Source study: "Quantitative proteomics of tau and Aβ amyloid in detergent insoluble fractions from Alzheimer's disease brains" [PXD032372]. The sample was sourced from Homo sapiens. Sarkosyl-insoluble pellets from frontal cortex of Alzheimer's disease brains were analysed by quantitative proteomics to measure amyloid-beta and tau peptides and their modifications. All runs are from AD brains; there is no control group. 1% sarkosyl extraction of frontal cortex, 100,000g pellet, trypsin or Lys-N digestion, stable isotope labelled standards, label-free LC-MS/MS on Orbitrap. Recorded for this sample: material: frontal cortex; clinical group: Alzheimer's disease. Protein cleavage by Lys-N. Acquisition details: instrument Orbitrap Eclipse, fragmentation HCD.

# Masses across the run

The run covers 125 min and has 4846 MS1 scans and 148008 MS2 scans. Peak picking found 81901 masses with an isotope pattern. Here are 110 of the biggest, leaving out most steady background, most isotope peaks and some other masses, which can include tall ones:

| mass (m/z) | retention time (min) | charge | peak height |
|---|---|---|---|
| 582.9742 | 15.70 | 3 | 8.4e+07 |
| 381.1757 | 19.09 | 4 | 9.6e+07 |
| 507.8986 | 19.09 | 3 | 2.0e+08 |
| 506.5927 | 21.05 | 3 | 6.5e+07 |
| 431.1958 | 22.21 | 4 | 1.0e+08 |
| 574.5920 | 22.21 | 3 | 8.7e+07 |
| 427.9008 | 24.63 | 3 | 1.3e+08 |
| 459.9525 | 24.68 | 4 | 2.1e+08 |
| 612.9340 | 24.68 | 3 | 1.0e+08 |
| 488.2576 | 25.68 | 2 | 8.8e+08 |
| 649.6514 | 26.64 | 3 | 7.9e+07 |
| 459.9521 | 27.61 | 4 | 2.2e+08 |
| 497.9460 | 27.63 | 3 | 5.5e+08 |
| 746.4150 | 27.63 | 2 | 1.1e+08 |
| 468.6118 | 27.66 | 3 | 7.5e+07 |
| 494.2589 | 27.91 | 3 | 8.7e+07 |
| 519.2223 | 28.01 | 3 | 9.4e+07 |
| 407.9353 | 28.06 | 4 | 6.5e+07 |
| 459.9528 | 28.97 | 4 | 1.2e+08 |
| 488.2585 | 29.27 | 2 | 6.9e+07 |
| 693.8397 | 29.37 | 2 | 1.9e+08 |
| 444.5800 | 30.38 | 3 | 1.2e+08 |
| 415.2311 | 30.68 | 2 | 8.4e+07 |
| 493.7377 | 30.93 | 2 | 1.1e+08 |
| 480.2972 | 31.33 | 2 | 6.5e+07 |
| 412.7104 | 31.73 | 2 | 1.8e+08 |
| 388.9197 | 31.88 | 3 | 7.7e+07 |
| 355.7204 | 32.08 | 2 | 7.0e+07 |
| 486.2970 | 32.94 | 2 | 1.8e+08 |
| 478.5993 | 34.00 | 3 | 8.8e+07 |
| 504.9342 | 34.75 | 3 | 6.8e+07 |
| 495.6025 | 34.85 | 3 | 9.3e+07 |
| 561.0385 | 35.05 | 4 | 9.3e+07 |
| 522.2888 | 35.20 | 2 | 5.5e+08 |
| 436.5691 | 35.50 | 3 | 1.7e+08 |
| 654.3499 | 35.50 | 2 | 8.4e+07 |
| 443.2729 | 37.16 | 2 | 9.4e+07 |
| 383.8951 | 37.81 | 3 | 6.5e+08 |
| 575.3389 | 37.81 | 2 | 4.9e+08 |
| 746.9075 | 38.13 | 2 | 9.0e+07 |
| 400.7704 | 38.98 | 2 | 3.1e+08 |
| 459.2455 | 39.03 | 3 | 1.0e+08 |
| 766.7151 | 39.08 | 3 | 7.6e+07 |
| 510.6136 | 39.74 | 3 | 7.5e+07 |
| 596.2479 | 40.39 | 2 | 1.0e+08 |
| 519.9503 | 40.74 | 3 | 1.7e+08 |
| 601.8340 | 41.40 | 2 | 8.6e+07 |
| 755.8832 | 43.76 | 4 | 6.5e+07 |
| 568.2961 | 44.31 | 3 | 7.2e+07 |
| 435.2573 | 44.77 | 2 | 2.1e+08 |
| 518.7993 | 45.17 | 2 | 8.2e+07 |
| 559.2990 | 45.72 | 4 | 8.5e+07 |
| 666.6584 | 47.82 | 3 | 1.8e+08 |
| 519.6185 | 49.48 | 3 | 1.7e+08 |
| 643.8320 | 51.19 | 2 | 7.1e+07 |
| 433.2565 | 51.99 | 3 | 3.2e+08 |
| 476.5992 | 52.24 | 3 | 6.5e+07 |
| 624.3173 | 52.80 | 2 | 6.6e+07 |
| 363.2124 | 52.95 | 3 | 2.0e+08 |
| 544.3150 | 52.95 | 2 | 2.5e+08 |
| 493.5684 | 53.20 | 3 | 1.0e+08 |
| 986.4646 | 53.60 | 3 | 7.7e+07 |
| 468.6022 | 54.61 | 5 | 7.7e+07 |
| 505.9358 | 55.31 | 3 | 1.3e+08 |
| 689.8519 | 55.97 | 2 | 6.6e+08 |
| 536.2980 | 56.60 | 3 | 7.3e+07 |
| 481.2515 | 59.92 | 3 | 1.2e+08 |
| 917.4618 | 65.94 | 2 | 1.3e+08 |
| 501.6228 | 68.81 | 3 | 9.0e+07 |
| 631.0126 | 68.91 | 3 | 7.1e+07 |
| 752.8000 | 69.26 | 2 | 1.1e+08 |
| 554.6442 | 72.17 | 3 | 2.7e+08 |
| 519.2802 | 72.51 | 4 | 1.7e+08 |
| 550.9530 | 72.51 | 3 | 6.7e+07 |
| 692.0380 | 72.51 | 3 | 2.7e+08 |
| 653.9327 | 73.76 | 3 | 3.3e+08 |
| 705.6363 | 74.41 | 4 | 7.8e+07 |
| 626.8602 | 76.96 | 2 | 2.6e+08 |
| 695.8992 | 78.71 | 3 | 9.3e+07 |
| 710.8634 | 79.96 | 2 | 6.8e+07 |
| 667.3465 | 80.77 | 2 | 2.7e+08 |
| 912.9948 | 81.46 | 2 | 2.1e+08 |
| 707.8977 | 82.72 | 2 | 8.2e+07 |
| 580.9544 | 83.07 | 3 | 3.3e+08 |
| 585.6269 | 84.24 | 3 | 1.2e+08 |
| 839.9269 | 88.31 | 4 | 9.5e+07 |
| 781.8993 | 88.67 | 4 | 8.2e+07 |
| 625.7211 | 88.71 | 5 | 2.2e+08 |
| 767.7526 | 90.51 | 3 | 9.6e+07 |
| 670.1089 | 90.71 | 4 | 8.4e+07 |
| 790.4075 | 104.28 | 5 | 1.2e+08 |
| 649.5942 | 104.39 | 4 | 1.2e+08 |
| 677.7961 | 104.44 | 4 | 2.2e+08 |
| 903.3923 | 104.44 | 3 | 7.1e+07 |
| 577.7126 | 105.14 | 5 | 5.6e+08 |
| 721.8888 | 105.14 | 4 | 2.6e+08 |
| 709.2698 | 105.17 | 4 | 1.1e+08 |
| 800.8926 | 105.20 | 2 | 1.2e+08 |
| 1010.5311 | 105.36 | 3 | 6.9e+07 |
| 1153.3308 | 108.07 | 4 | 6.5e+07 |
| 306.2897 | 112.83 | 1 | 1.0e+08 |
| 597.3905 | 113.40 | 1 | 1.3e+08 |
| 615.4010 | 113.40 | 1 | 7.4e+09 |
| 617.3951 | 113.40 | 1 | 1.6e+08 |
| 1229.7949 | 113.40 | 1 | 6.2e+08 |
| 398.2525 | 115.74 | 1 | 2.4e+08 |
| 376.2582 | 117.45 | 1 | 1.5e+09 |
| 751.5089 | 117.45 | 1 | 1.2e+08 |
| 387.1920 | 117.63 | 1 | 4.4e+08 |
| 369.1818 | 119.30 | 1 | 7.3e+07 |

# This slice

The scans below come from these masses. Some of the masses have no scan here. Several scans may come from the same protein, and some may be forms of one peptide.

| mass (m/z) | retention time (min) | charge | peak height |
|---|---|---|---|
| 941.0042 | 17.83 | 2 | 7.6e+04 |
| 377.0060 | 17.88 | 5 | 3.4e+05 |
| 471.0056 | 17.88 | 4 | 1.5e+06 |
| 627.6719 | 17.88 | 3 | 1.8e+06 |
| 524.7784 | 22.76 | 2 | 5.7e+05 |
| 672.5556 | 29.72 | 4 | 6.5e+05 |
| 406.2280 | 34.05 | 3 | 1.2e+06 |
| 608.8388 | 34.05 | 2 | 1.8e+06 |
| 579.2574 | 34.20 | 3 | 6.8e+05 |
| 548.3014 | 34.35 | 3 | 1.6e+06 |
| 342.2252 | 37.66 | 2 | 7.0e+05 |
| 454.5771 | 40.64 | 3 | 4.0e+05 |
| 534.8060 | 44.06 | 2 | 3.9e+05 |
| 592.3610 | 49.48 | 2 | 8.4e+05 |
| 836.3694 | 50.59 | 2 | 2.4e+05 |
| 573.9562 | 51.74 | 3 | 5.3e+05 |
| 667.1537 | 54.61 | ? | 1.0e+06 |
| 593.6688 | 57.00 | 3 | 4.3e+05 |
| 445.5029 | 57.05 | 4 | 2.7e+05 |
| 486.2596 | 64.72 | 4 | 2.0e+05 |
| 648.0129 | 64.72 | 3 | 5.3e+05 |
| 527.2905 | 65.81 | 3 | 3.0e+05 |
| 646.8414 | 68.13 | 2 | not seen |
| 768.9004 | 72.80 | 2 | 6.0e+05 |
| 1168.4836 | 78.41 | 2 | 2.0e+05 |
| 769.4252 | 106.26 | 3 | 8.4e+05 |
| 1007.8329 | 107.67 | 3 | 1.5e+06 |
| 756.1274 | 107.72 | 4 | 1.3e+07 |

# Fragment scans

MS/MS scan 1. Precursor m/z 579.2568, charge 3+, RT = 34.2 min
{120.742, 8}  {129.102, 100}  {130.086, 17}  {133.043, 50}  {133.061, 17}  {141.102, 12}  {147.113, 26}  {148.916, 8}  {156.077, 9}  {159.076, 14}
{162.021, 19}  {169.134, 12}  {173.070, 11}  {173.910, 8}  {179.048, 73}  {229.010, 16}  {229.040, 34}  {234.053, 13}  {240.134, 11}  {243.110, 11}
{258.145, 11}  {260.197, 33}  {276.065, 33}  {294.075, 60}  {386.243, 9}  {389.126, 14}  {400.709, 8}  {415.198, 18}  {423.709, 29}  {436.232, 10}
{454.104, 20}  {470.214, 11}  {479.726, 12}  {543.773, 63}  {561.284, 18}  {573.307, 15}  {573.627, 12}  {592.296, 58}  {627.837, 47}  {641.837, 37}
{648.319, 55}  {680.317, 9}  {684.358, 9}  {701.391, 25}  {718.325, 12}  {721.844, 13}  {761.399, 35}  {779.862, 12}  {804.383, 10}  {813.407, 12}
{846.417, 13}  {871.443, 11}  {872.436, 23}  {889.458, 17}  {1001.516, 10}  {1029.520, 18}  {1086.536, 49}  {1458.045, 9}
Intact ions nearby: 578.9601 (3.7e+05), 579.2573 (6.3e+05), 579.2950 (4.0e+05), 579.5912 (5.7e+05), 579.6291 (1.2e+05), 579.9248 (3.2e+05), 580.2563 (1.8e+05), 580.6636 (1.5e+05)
Interpreted peaks: 179.048 [y1], 294.075 [y2], 454.104 [y3], 701.391 [b6], 1029.520 [b9], 1086.536 [b10], 543.773 [b10^2], 592.296 [b11^2], 641.837 [b12^2], 721.844 [b13^2], 276.065 [y2-18], 684.358 [b6-17], 1001.516 [a9], 133.043 [imm C(cam)]
Assignment: KTSIRDPC[Carbamidomethyl]AGPVC[Carbamidomethyl]DC[Carbamidomethyl] (confident)
Protein: Voltage-dependent calcium channel subunit alpha-2/delta-1 (CACNA2D1, P54289)

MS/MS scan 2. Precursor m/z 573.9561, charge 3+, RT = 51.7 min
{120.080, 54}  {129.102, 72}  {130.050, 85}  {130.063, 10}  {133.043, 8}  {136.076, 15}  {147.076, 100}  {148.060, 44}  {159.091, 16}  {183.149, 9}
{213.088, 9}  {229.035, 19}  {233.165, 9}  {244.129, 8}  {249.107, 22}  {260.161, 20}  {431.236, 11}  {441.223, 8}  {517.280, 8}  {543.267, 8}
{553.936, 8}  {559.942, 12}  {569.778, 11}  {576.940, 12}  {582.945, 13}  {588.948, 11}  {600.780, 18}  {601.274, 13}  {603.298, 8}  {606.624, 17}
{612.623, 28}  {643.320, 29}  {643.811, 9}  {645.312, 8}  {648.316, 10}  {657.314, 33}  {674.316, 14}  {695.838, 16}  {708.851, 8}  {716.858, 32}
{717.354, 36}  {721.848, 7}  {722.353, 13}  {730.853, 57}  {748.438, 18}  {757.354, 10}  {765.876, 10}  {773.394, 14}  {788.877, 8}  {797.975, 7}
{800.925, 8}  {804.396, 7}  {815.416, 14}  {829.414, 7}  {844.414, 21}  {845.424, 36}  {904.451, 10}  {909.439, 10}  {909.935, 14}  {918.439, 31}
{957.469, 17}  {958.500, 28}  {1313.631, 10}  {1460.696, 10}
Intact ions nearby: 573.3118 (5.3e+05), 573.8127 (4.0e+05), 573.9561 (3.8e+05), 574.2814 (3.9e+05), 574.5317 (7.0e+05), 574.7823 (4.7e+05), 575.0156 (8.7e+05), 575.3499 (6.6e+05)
Interpreted peaks: 147.076 [y1], 260.161 [y2], 244.129 [b2], 657.314 [b6], 600.780 [b10^2], 1313.631 [b11], 1460.696 [b12], 730.853 [b12^2], 130.050 [y1-17], 648.316 [b11-18^2], 721.848 [b12-18^2], 120.080 [imm F]
Assignment: KDSPTQEREELFIQ (fairly confident)
Protein: Serine/threonine-protein phosphatase 2A 56 kDa regulatory subunit delta isoform (PPP2R5D, Q14738)

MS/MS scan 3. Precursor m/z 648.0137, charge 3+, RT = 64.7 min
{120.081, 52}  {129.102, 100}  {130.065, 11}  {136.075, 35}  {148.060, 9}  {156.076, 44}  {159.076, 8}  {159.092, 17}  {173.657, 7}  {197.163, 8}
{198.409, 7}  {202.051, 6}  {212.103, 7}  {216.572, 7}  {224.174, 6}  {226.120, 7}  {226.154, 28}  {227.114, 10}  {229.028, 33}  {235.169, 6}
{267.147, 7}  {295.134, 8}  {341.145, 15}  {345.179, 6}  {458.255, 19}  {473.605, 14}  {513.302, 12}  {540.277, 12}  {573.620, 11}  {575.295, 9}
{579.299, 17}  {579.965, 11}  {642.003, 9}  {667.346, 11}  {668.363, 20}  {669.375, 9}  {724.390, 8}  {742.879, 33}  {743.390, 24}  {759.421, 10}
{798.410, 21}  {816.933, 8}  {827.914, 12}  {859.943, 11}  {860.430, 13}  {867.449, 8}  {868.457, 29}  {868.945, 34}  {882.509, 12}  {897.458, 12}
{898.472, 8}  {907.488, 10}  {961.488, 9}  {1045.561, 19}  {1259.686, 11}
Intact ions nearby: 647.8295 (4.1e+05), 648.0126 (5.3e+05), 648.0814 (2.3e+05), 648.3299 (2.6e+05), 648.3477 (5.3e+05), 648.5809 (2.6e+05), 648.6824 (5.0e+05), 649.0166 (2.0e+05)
Interpreted peaks: 156.076 [y1], 227.114 [y2], 540.277 [y5], 668.363 [y6], 882.509 [y8], 1045.561 [y9], 1259.686 [y11], 742.879 [y13^2], 907.488 [y16^2], 345.179 [b3], 458.255 [b4], 798.410 [b7], 897.458 [b8], 226.120 [y4-18^2], 898.472 [y16-18^2], 642.003 [p-18^3], 341.145 [internal PQD], 136.075 [imm Y]
Assignment: KSELPQDVYTIKALEAH (confident)
Protein: Serine/threonine-protein phosphatase 2A 56 kDa regulatory subunit delta isoform (PPP2R5D, Q14738)

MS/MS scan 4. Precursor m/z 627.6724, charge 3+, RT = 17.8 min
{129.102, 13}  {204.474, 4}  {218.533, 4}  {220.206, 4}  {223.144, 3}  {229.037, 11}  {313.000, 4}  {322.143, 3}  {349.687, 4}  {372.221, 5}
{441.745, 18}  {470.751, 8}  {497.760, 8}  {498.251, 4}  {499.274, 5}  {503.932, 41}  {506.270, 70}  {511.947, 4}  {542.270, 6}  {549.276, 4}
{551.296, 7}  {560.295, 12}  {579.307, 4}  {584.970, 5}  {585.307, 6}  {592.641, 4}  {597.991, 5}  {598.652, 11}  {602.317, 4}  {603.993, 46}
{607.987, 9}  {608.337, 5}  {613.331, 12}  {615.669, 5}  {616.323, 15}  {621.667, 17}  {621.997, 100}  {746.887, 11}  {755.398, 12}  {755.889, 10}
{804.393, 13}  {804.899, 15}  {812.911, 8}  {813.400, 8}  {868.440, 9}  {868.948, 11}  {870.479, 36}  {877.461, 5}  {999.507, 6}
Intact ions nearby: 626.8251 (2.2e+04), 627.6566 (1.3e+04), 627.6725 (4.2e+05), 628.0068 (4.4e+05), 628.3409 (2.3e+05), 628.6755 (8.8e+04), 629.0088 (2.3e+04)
Interpreted peaks: 441.745 [y7^2], 506.270 [y8^2], 755.398 [y12^2], 503.932 [y12^3], 812.911 [y13^2], 584.970 [y14^3], 129.102 [b2^2], 372.221 [b3], 870.479 [b7], 497.760 [y8-17^2], 746.887 [y12-17^2], 804.393 [y13-17^2], 868.440 [y14-17^2], 621.667 [p-18^3], 621.997 [p-17^3], 585.307 [y14^3 iso1], 804.899 [y13-17^2 iso1], 868.948 [y14-17^2 iso1]
Assignment: KKDLRNDEHTRRELA (fairly confident)
Protein: Transforming protein RhoA (RHOA, P61586)

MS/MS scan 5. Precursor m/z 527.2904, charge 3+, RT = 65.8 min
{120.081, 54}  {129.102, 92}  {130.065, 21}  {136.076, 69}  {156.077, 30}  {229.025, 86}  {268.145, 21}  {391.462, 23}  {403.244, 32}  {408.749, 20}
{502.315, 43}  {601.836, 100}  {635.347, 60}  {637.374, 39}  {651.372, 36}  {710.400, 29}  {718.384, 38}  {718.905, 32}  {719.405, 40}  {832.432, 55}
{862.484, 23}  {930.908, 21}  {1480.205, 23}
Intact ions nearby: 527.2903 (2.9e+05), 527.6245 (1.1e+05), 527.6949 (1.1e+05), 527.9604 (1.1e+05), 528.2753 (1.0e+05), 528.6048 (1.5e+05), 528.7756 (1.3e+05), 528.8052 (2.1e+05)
Interpreted peaks: 635.347 [y5], 862.484 [y8], 403.244 [b3], 502.315 [b4], 718.384 [b6], 832.432 [b8], 601.836 [b11^2], 651.372 [b12^2], 120.081 [imm F], 136.076 [imm Y]
Assignment: RFVVTDGGITRVYP (confident)
Protein: Voltage-dependent calcium channel subunit alpha-2/delta-1 (CACNA2D1, P54289)

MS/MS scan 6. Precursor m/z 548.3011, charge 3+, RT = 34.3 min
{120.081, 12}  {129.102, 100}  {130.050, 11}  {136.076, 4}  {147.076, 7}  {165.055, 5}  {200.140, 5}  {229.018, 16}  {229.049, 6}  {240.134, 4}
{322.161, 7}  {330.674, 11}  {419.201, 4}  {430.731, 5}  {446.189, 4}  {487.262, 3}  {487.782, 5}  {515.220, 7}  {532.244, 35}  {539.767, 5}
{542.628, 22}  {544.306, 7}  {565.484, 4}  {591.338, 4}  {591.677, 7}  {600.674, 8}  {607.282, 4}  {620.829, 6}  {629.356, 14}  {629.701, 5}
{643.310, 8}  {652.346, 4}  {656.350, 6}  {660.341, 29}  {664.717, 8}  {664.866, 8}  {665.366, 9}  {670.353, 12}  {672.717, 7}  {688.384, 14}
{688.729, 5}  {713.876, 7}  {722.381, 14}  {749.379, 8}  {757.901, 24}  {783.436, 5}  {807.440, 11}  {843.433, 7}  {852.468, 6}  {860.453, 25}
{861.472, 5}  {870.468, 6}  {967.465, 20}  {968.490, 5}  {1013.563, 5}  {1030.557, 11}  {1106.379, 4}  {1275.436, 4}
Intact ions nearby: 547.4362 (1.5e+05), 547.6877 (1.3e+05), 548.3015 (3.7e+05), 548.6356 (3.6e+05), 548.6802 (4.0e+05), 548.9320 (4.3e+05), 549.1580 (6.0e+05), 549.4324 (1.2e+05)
Interpreted peaks: 532.244 [y5], 660.341 [y6], 330.674 [y6^2], 860.453 [y8], 430.731 [y8^2], 1030.557 [y10], 629.356 [y13^2], 664.866 [y14^2], 722.381 [y15^2], 757.901 [y16^2], 200.140 [b2], 670.353 [b8], 783.436 [b9], 870.468 [b10], 515.220 [y5-17], 643.310 [y6-17], 322.161 [y6-17^2], 843.433 [y8-17], 620.829 [y13-17^2], 656.350 [y14-17^2], 713.876 [y15-17^2], 749.379 [y16-17^2], 652.346 [b8-18], 852.468 [b10-18], 542.628 [p-17^3], 665.366 [y14^2 iso1]
Assignment: KADAGGLGISIKGGREN (confident)
Protein: Alpha-1-syntrophin (SNTA1, Q13424)

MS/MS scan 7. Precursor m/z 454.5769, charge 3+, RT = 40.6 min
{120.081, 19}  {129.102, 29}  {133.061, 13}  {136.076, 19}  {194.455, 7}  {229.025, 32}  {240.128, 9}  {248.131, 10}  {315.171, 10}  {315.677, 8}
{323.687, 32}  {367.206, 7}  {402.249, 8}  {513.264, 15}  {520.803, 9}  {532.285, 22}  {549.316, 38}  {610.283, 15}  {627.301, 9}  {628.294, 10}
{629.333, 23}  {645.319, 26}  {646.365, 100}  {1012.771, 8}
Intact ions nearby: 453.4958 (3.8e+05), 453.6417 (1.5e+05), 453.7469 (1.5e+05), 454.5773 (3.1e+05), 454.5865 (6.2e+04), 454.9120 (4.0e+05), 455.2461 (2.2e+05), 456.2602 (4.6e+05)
Interpreted peaks: 133.061 [y1], 402.249 [y3], 549.316 [y4], 646.365 [y5], 323.687 [y5^2], 645.319 [b6], 532.285 [y4-17], 629.333 [y5-17], 315.171 [y5-17^2], 513.264 [b5-18], 627.301 [b6-18], 628.294 [b6-17], 120.081 [imm F]
Assignment: KEATTNAPFRLN (fairly confident)
Protein: Leukocyte elastase inhibitor (SERPINB1, P30740)

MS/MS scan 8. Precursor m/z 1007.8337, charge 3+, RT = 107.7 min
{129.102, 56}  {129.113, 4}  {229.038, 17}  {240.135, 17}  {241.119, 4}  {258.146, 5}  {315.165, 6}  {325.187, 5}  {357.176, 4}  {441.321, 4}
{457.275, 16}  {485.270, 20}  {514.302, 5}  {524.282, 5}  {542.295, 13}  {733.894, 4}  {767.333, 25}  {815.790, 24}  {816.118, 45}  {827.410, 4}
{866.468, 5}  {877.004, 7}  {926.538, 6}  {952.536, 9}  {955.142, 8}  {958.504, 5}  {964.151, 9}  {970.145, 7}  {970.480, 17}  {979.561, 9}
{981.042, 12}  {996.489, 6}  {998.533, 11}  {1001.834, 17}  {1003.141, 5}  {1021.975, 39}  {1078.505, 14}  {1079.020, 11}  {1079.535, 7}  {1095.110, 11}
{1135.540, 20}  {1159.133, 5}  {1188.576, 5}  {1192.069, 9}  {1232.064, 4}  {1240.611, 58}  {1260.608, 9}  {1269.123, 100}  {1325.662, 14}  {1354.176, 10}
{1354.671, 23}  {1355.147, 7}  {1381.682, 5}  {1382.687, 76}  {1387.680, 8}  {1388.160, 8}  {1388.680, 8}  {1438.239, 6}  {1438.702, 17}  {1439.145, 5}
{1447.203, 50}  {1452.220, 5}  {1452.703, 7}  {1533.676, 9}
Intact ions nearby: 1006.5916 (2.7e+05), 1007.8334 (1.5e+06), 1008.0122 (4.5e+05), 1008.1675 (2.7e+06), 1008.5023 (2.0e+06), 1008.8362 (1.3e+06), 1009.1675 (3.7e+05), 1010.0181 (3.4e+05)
Interpreted peaks: 1192.069 [y22^2], 1240.611 [y23^2], 1269.123 [y24^2], 1325.662 [y25^2], 1382.687 [y26^2], 1447.203 [y27^2], 258.146 [b2], 485.270 [b4], 542.295 [b5], 1188.576 [b22^2], 970.480 [y9-18], 1232.064 [y23-17^2], 1260.608 [y24-17^2], 1438.702 [y27-17^2], 240.135 [b2-18], 241.119 [b2-17], 524.282 [b5-18], 457.275 [a4], 514.302 [a5], 1001.834 [p-18^3], 315.165 [internal GSLG], 325.187 [internal LPN], 357.176 [internal ENL], 129.113 [imm R]
Assignment: KENLGPRM[Oxidation]DPPLGEPEGSLGWVLPNTAM (fairly confident)
Protein: Ras-related GTP-binding protein B (RRAGB, Q5VZM2)

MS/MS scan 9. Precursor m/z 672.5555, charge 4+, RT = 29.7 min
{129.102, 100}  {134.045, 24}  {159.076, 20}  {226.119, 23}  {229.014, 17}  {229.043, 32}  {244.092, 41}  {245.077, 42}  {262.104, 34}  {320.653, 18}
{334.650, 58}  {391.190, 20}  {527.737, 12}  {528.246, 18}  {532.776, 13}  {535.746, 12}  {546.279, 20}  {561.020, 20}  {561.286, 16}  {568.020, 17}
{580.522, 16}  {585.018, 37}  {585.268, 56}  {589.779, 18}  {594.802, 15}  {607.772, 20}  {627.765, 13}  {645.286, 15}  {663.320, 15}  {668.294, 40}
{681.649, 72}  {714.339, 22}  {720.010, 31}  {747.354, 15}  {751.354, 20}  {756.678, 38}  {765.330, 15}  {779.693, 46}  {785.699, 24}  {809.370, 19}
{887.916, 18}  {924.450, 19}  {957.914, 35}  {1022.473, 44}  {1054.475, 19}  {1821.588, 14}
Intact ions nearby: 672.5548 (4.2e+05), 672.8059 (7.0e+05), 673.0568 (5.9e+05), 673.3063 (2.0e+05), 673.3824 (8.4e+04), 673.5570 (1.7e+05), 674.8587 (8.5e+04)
Interpreted peaks: 134.045 [y1], 262.104 [y2], 645.286 [y6], 535.746 [y10^2], 668.294 [b7], 334.650 [b7^2], 391.190 [b8^2], 1054.475 [b11], 527.737 [b11^2], 809.370 [b15^2], 681.649 [b19^3], 756.678 [b21^3], 785.699 [b22^3], 244.092 [y2-18], 245.077 [y2-17]
Assignment: KC[Carbamidomethyl]GGAGHIASDC[Carbamidomethyl]KFQRPGDPQSAQD (fairly confident)
Protein: Splicing factor 1 (SF1, Q15637)

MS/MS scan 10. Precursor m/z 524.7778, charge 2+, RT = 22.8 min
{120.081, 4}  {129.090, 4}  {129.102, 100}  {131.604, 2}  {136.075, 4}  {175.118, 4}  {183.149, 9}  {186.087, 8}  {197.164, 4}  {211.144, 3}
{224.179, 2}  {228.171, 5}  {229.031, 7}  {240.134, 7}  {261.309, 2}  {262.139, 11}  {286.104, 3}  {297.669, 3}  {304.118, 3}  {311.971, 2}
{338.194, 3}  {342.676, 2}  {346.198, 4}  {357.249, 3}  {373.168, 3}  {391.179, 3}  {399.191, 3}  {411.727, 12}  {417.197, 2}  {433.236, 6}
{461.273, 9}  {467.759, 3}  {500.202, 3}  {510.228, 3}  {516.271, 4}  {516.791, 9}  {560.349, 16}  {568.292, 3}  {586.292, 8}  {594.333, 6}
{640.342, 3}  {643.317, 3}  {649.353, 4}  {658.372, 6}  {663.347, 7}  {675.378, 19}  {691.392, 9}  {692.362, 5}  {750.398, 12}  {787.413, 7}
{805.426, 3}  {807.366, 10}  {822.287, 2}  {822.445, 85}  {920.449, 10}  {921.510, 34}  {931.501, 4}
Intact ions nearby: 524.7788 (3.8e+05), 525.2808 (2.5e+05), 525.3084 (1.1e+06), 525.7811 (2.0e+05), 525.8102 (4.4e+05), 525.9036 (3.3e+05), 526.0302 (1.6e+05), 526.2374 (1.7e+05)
Interpreted peaks: 262.139 [y2], 391.179 [y3], 807.366 [y7], 920.449 [y8], 658.372 [b6], 787.413 [b7], 373.168 [y3-18]
Assignment: KLDSTLEKD (fairly confident)
Protein: Mitochondrial inner membrane m-AAA protease component AFG3L2 (AFG3L2, Q9Y4W6)

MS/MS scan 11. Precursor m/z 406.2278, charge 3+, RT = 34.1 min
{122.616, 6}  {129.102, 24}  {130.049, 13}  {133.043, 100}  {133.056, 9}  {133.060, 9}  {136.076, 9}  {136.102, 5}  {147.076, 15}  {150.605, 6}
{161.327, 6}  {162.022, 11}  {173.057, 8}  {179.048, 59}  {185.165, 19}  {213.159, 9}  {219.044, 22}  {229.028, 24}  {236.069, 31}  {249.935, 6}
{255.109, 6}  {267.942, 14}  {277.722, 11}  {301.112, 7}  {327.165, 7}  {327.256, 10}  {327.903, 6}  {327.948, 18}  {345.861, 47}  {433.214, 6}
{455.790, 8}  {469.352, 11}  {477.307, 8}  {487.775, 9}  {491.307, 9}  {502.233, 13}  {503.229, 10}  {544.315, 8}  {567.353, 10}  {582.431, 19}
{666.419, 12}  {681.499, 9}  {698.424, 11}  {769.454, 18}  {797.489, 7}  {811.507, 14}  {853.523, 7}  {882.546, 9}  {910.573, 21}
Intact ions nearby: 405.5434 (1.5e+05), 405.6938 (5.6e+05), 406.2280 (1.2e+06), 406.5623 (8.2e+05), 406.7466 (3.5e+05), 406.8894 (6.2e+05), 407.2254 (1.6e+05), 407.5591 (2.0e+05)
Interpreted peaks: 236.069 [y2], 129.102 [b2^2], 469.352 [b4], 582.431 [b5], 681.499 [b6], 910.573 [b9], 455.790 [b9^2], 491.307 [b10^2], 133.043 [imm C(cam)]
Assignment: KKLVIVGDGAC[Carbamidomethyl]G (confident)
Protein: Transforming protein RhoA (RHOA, P61586) (or a close relative)

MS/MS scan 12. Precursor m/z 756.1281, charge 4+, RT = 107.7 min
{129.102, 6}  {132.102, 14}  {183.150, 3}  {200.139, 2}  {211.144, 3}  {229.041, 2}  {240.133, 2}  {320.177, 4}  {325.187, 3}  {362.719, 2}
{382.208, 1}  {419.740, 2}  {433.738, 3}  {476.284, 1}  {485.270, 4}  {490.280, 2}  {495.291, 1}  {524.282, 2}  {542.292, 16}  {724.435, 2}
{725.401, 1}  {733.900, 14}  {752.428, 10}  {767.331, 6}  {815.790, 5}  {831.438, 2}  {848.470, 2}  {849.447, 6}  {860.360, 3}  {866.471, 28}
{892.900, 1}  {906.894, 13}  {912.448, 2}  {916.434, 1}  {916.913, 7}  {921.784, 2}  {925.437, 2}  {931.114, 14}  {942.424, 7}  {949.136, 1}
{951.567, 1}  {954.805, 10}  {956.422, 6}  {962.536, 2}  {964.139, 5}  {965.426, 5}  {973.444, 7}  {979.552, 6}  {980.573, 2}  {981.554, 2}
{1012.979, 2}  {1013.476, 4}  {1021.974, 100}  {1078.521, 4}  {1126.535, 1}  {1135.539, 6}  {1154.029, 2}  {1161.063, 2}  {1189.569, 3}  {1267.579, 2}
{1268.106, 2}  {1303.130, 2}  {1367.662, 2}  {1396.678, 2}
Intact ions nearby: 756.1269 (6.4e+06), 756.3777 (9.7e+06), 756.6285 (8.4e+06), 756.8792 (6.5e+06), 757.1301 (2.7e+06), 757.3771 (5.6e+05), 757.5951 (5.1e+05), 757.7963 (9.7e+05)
Interpreted peaks: 485.270 [b4], 542.292 [b5], 320.177 [b6^2], 240.133 [b2-18], 524.282 [b5-18]
Assignment: KENLGPRM[Oxidation]DPPLGEPEGSLGWVLPNTAM (tentative)
Protein: Ras-related GTP-binding protein B (RRAGB, Q5VZM2), if the peptide is right

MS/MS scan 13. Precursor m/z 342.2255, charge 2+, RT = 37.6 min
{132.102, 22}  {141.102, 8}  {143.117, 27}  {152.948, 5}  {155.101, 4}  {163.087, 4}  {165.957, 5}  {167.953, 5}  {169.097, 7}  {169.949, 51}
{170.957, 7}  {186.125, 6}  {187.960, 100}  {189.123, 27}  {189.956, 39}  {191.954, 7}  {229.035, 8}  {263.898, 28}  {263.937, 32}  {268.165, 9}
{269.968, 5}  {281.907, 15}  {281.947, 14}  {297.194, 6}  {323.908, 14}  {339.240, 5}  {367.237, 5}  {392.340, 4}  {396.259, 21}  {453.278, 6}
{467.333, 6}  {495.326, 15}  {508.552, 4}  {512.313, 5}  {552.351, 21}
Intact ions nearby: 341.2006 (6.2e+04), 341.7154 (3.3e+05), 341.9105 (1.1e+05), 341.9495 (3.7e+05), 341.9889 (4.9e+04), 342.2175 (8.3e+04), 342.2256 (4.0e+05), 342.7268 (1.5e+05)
Interpreted peaks: 132.102 [y1], 189.123 [y2], 186.125 [b2], 396.259 [b4], 495.326 [b5], 552.351 [b6], 169.097 [b2-17], 268.165 [b6-17^2], 467.333 [a5], 339.240 [internal KPL], 367.237 [internal PLVG]
Assignment: GKPLVGL (leaning)

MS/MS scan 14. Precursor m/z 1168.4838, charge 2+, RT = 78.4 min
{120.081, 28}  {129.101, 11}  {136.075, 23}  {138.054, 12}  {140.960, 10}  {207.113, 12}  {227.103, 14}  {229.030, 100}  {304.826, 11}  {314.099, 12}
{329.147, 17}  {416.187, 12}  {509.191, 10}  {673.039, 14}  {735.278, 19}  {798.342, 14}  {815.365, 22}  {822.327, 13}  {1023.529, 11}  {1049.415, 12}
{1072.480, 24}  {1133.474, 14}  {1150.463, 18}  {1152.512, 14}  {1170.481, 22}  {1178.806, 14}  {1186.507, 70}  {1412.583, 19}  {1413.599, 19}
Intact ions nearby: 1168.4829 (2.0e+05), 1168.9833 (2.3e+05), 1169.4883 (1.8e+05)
Interpreted peaks: 329.147 [y2], 416.187 [y3], 1150.463 [y9], 815.365 [b7], 1072.480 [b9], 1186.507 [b10], 1412.583 [b12], 798.342 [b7-17], 227.103 [internal PE], 735.278 [internal PETYED], 120.081 [imm F], 136.075 [imm Y]
Assignment: KEAGENWQENPETYEDSFY (fairly confident)
Protein: Voltage-dependent calcium channel subunit alpha-2/delta-1 (CACNA2D1, P54289)

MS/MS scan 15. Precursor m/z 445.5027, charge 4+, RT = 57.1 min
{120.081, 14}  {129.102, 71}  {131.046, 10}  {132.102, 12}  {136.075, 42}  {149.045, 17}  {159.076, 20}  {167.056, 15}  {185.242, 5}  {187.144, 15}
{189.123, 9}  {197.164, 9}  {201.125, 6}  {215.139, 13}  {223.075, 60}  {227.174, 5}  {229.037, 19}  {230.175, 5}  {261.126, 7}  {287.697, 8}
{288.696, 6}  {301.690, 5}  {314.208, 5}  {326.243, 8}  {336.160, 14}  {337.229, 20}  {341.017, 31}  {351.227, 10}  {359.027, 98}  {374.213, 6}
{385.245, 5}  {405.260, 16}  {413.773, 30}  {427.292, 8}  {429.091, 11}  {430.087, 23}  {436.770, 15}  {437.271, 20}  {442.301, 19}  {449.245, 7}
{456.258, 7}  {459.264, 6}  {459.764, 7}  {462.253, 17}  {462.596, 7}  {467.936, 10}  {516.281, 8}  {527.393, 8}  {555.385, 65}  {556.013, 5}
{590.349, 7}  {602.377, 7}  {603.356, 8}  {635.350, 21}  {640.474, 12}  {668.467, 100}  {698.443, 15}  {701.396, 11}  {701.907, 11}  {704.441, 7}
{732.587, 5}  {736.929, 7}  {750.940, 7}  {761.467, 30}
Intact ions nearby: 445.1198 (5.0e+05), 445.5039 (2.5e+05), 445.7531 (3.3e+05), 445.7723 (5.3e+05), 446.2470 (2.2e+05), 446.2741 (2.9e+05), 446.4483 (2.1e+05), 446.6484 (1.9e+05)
Compared with scan 5, the neutral mass is about 199.13 Da heavier. The peaks in common include scan 5's y5. Shifted by that mass, divided by the ion's charge: that scan's b3 to 602.377 (b5 here), b11^2 to 701.396 (b13^2 here), b12^2 to 750.940 (b14^2 here).
Interpreted peaks: 635.350 [y5], 602.377 [b5], 301.690 [b5^2], 351.227 [b6^2], 459.264 [b8^2], 516.281 [b10^2], 701.396 [b13^2], 467.936 [b13^3], 750.940 [b14^2], 120.081 [imm F], 136.075 [imm Y], 459.764 [b8^2 iso1]
Assignment: KARFVVTDGGITRVYP (fairly confident)
Protein: Voltage-dependent calcium channel subunit alpha-2/delta-1 (CACNA2D1, P54289)
Likely interfering peptide: KTLVLLM[Oxidation]G (2+, m/z 445.77): 223.075 [y2], 336.160 [y3], 442.301 [b4], 449.245 [y4], 555.385 [b5], 668.467 [b6]

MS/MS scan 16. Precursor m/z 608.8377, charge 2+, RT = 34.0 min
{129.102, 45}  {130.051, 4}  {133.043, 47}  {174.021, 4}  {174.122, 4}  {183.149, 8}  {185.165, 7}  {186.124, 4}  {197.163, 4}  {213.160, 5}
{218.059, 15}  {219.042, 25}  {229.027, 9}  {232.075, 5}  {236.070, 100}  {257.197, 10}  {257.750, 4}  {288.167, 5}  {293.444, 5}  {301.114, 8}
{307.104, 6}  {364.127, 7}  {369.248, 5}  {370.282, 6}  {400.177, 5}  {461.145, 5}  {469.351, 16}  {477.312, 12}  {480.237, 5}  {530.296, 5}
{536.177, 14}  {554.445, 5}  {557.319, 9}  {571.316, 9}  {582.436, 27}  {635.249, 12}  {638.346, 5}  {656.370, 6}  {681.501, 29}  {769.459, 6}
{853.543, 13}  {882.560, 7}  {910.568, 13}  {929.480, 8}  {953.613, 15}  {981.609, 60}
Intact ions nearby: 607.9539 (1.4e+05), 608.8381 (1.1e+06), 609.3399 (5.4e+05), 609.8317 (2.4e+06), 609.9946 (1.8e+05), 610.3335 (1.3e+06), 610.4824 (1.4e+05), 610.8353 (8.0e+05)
Same neutral mass as scan 11, in a different charge state and at about the same time. Recurring here: that scan's b4, b5, b6, b9 and y2.
Interpreted peaks: 236.070 [y2], 307.104 [y3], 364.127 [y4], 536.177 [y6], 635.249 [y7], 257.197 [b2], 370.282 [b3], 469.351 [b4], 582.436 [b5], 681.501 [b6], 853.543 [b8], 910.568 [b9], 981.609 [b10], 571.316 [b11^2], 218.059 [y2-18], 461.145 [y5-18], 953.613 [a10], 185.165 [internal LV-28], 213.160 [internal LV], 232.075 [internal AC[Carbamidomethyl]], 301.114 [internal GDGA], 369.248 [internal VIVG], 133.043 [imm C(cam)]
Assignment: KKLVIVGDGAC[Carbamidomethyl]G (confident)
Protein: Transforming protein RhoA (RHOA, P61586) (or a close relative)

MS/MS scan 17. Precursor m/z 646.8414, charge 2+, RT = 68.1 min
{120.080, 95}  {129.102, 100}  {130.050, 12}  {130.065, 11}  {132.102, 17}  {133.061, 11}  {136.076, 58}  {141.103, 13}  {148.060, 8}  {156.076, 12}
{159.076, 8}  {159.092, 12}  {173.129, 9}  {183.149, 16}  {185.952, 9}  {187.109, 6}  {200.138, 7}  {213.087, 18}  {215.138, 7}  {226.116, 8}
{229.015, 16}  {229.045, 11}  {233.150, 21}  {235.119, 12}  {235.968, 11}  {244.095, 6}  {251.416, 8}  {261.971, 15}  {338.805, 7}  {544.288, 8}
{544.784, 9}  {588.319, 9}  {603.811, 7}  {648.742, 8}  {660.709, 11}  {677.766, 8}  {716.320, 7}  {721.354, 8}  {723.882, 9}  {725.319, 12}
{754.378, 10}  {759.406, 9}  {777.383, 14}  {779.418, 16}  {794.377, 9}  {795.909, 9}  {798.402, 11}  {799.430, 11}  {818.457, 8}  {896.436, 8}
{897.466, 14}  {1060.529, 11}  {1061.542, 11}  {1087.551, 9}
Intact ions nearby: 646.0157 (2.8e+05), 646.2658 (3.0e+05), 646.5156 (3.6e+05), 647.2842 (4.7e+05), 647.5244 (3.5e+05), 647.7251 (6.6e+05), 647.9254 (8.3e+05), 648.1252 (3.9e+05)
Interpreted peaks: 132.102 [y1], 233.150 [y2], 798.402 [b7], 897.466 [b8], 1060.529 [b9], 215.138 [y2-18], 136.076 [imm Y]
Assignment: KSELPQDVYTI (fairly confident)
Protein: Serine/threonine-protein phosphatase 2A 56 kDa regulatory subunit delta isoform (PPP2R5D, Q14738)

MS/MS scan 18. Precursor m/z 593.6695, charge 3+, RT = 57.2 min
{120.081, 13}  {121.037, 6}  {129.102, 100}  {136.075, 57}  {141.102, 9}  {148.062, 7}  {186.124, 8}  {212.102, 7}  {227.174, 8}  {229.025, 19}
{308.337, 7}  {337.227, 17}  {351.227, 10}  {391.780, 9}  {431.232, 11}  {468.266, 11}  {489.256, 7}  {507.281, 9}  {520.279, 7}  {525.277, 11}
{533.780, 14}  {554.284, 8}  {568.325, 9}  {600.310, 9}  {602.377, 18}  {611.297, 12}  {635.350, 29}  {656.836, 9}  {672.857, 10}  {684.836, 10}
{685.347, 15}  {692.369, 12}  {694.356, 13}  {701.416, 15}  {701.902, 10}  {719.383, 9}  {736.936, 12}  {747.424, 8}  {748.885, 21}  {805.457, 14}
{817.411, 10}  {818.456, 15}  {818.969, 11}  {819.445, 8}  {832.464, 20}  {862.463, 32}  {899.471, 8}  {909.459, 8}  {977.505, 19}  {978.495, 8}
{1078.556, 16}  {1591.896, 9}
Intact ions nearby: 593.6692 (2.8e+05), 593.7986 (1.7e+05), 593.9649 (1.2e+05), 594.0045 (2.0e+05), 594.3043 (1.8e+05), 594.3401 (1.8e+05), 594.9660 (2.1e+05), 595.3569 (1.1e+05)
Same neutral mass as scan 15, at another charge and at about the same time. Recurring here: that scan's b5, b6^2 and y5.
Interpreted peaks: 635.350 [y5], 805.457 [y7], 977.505 [y9], 489.256 [y9^2], 1078.556 [y10], 602.377 [b5], 351.227 [b6^2], 832.464 [b15^2], 507.281 [b10-18^2], 120.081 [imm F], 136.075 [imm Y]
Assignment: KARFVVTDGGITRVYP (confident)
Protein: Voltage-dependent calcium channel subunit alpha-2/delta-1 (CACNA2D1, P54289)

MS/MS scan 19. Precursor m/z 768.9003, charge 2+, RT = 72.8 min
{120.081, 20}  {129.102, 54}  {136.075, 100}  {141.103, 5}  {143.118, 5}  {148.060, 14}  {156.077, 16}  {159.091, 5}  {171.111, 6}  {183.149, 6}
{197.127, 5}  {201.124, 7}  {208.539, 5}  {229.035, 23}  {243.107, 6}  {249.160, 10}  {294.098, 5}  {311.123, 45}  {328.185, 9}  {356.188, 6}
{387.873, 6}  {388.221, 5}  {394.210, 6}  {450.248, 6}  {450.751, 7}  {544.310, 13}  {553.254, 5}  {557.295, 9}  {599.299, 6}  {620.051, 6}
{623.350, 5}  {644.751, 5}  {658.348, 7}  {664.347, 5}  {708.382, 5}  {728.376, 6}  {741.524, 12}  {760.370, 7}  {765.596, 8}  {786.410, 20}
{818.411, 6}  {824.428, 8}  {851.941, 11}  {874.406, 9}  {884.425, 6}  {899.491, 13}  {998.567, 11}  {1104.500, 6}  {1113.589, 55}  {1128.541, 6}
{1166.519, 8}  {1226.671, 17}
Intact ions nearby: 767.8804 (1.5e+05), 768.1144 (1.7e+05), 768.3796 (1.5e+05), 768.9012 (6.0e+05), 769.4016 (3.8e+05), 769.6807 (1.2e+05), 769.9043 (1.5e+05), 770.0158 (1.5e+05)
Interpreted peaks: 148.060 [y1], 311.123 [y2], 388.221 [b4], 544.310 [b6], 658.348 [b7], 786.410 [b8], 899.491 [b9], 450.248 [b9^2], 998.567 [b10], 1113.589 [b11], 557.295 [b11^2], 1226.671 [b12], 243.107 [internal NQ], 328.185 [internal LVD], 136.075 [imm Y], 450.751 [b9^2 iso1]
Assignment: KTASGVNQLVDIYE (confident)
Protein: Voltage-dependent calcium channel subunit alpha-2/delta-1 (CACNA2D1, P54289)

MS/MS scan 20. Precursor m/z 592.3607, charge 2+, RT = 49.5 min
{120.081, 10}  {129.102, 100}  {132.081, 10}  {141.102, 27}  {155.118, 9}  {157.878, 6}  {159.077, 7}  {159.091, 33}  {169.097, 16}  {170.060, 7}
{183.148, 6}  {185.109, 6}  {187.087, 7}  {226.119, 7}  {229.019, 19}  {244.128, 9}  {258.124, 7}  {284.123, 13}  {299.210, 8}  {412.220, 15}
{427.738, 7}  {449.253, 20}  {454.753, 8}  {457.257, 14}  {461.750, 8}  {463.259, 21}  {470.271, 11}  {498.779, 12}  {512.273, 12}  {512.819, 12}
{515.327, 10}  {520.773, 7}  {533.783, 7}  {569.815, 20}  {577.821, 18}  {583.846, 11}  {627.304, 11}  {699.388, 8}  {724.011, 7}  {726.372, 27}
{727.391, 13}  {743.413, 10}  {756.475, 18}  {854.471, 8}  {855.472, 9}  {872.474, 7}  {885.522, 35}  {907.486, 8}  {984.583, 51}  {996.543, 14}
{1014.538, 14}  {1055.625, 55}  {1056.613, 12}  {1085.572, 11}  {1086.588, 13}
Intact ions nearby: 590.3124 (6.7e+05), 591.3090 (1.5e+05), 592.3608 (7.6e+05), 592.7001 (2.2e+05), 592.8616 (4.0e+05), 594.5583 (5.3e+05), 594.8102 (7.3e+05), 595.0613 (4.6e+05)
Interpreted peaks: 515.327 [y4], 756.475 [y6], 885.522 [y7], 984.583 [y8], 1055.625 [y9], 299.210 [b3], 470.271 [b8^2], 461.750 [b8-17^2], 583.846 [p-17^2]
Assignment: KAVEQIRNIL (confident)
Protein: Splicing factor 1 (SF1, Q15637)

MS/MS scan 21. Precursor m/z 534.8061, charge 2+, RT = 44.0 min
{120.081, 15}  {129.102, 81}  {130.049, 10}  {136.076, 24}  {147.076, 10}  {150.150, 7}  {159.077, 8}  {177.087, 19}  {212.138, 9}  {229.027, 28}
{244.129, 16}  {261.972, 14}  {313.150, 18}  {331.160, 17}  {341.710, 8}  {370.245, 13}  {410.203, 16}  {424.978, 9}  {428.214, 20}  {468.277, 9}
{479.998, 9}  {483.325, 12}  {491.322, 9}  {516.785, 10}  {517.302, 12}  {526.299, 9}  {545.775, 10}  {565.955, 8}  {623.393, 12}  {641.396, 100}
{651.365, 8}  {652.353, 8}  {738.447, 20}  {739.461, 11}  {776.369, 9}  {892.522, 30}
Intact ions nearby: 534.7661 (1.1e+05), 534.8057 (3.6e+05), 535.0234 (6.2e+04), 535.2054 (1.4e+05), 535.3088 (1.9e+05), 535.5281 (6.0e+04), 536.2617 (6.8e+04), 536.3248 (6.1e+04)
Interpreted peaks: 177.087 [y2], 331.160 [y4], 428.214 [y5], 370.245 [b4], 483.325 [b5], 641.396 [b7], 738.447 [b8], 892.522 [b10], 159.077 [y2-18], 313.150 [y4-18], 410.203 [y5-18], 623.393 [b7-18]
Assignment: KGAILTGPPGTG (fairly confident)
Protein: Mitochondrial inner membrane m-AAA protease component AFG3L2 (AFG3L2, Q9Y4W6)

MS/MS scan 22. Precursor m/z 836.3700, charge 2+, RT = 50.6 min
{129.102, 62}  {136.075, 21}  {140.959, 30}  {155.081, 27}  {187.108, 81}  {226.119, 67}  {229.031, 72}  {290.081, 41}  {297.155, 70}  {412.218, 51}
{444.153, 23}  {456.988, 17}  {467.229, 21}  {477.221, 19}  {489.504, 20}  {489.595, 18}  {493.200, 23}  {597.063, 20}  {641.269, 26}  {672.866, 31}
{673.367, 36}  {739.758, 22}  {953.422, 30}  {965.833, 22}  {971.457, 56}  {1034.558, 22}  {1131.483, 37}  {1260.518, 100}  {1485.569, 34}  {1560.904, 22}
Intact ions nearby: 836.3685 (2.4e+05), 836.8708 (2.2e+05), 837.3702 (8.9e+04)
Interpreted peaks: 187.108 [y2], 412.218 [y5], 1131.483 [b9], 1260.518 [b10], 297.155 [y4-18], 477.221 [b8-18^2], 226.119 [internal PGA], 444.153 [internal C[Carbamidomethyl]EPG], 136.075 [imm Y]
Assignment: KSYDYQSVC[Carbamidomethyl]EPGAAP (fairly confident)
Protein: Voltage-dependent calcium channel subunit alpha-2/delta-1 (CACNA2D1, P54289)

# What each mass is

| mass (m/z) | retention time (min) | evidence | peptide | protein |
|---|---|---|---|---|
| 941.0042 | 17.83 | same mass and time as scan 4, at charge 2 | KKDLRNDEHTRRELA | RHOA |
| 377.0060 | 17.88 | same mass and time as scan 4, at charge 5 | KKDLRNDEHTRRELA | RHOA |
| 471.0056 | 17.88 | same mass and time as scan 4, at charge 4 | KKDLRNDEHTRRELA | RHOA |
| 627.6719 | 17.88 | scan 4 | KKDLRNDEHTRRELA | RHOA |
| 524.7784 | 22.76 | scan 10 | KLDSTLEKD | AFG3L2 |
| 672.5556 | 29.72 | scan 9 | KC[Carbamidomethyl]GGAGHIASDC[Carbamidomethyl]KFQRPGDPQSAQD | SF1 |
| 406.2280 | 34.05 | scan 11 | KKLVIVGDGAC[Carbamidomethyl]G | RHOA (or a close relative) |
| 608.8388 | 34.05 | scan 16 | KKLVIVGDGAC[Carbamidomethyl]G | RHOA (or a close relative) |
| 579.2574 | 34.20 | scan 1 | KTSIRDPC[Carbamidomethyl]AGPVC[Carbamidomethyl]DC[Carbamidomethyl] | CACNA2D1 |
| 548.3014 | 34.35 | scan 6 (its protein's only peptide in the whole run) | KADAGGLGISIKGGREN | SNTA1 (rests on one peptide) |
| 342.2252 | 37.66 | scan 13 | GKPLVGL (uncertain) | - |
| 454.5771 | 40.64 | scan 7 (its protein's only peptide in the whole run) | KEATTNAPFRLN | SERPINB1 (rests on one peptide) |
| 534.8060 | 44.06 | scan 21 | KGAILTGPPGTG | AFG3L2 |
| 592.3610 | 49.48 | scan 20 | KAVEQIRNIL | SF1 |
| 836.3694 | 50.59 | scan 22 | KSYDYQSVC[Carbamidomethyl]EPGAAP | CACNA2D1 |
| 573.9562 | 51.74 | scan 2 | KDSPTQEREELFIQ | PPP2R5D |
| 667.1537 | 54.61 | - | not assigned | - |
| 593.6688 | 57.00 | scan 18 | KARFVVTDGGITRVYP | CACNA2D1 |
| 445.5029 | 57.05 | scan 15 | KARFVVTDGGITRVYP | CACNA2D1 |
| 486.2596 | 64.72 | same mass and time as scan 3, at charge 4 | KSELPQDVYTIKALEAH | PPP2R5D |
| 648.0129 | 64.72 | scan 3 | KSELPQDVYTIKALEAH | PPP2R5D |
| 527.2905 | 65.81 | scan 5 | RFVVTDGGITRVYP | CACNA2D1 |
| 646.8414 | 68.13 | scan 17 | KSELPQDVYTI | PPP2R5D |
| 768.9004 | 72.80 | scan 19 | KTASGVNQLVDIYE | CACNA2D1 |
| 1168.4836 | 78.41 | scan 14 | KEAGENWQENPETYEDSFY | CACNA2D1 |
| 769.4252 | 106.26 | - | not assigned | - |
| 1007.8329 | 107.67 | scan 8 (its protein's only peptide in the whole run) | KENLGPRM[Oxidation]DPPLGEPEGSLGWVLPNTAM | RRAGB (rests on one peptide) |
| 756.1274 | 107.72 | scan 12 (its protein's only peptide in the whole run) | KENLGPRM[Oxidation]DPPLGEPEGSLGWVLPNTAM (uncertain) | RRAGB, if the peptide is right (rests on one peptide) |

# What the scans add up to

- Scans 1, 5, 14, 15, 18, 19 and 22: 6 peptides of Voltage-dependent calcium channel subunit alpha-2/delta-1 (CACNA2D1, P54289). These scans cover residues 49-62, 730-764, 827-841 and 896-910 of its 1103 residues.
- Scans 2, 3 and 17: 3 peptides of Serine/threonine-protein phosphatase 2A 56 kDa regulatory subunit delta isoform (PPP2R5D, Q14738). These scans cover residues 107-120 and 572-588 of its 602 residues.
- Scans 4, 11 and 16: 2 peptides of Transforming protein RhoA (RHOA, P61586). These scans cover residues 6-17 and 118-132 of its 193 residues. 1 of the peptides could also come from a close relative.
- Scans 9 and 20: 2 peptides of Splicing factor 1 (SF1, Q15637). These scans cover residues 217-226 and 281-305 of its 639 residues.
- Scans 10 and 21: 2 peptides of Mitochondrial inner membrane m-AAA protease component AFG3L2 (AFG3L2, Q9Y4W6). These scans cover residues 342-353 and 495-503 of its 797 residues.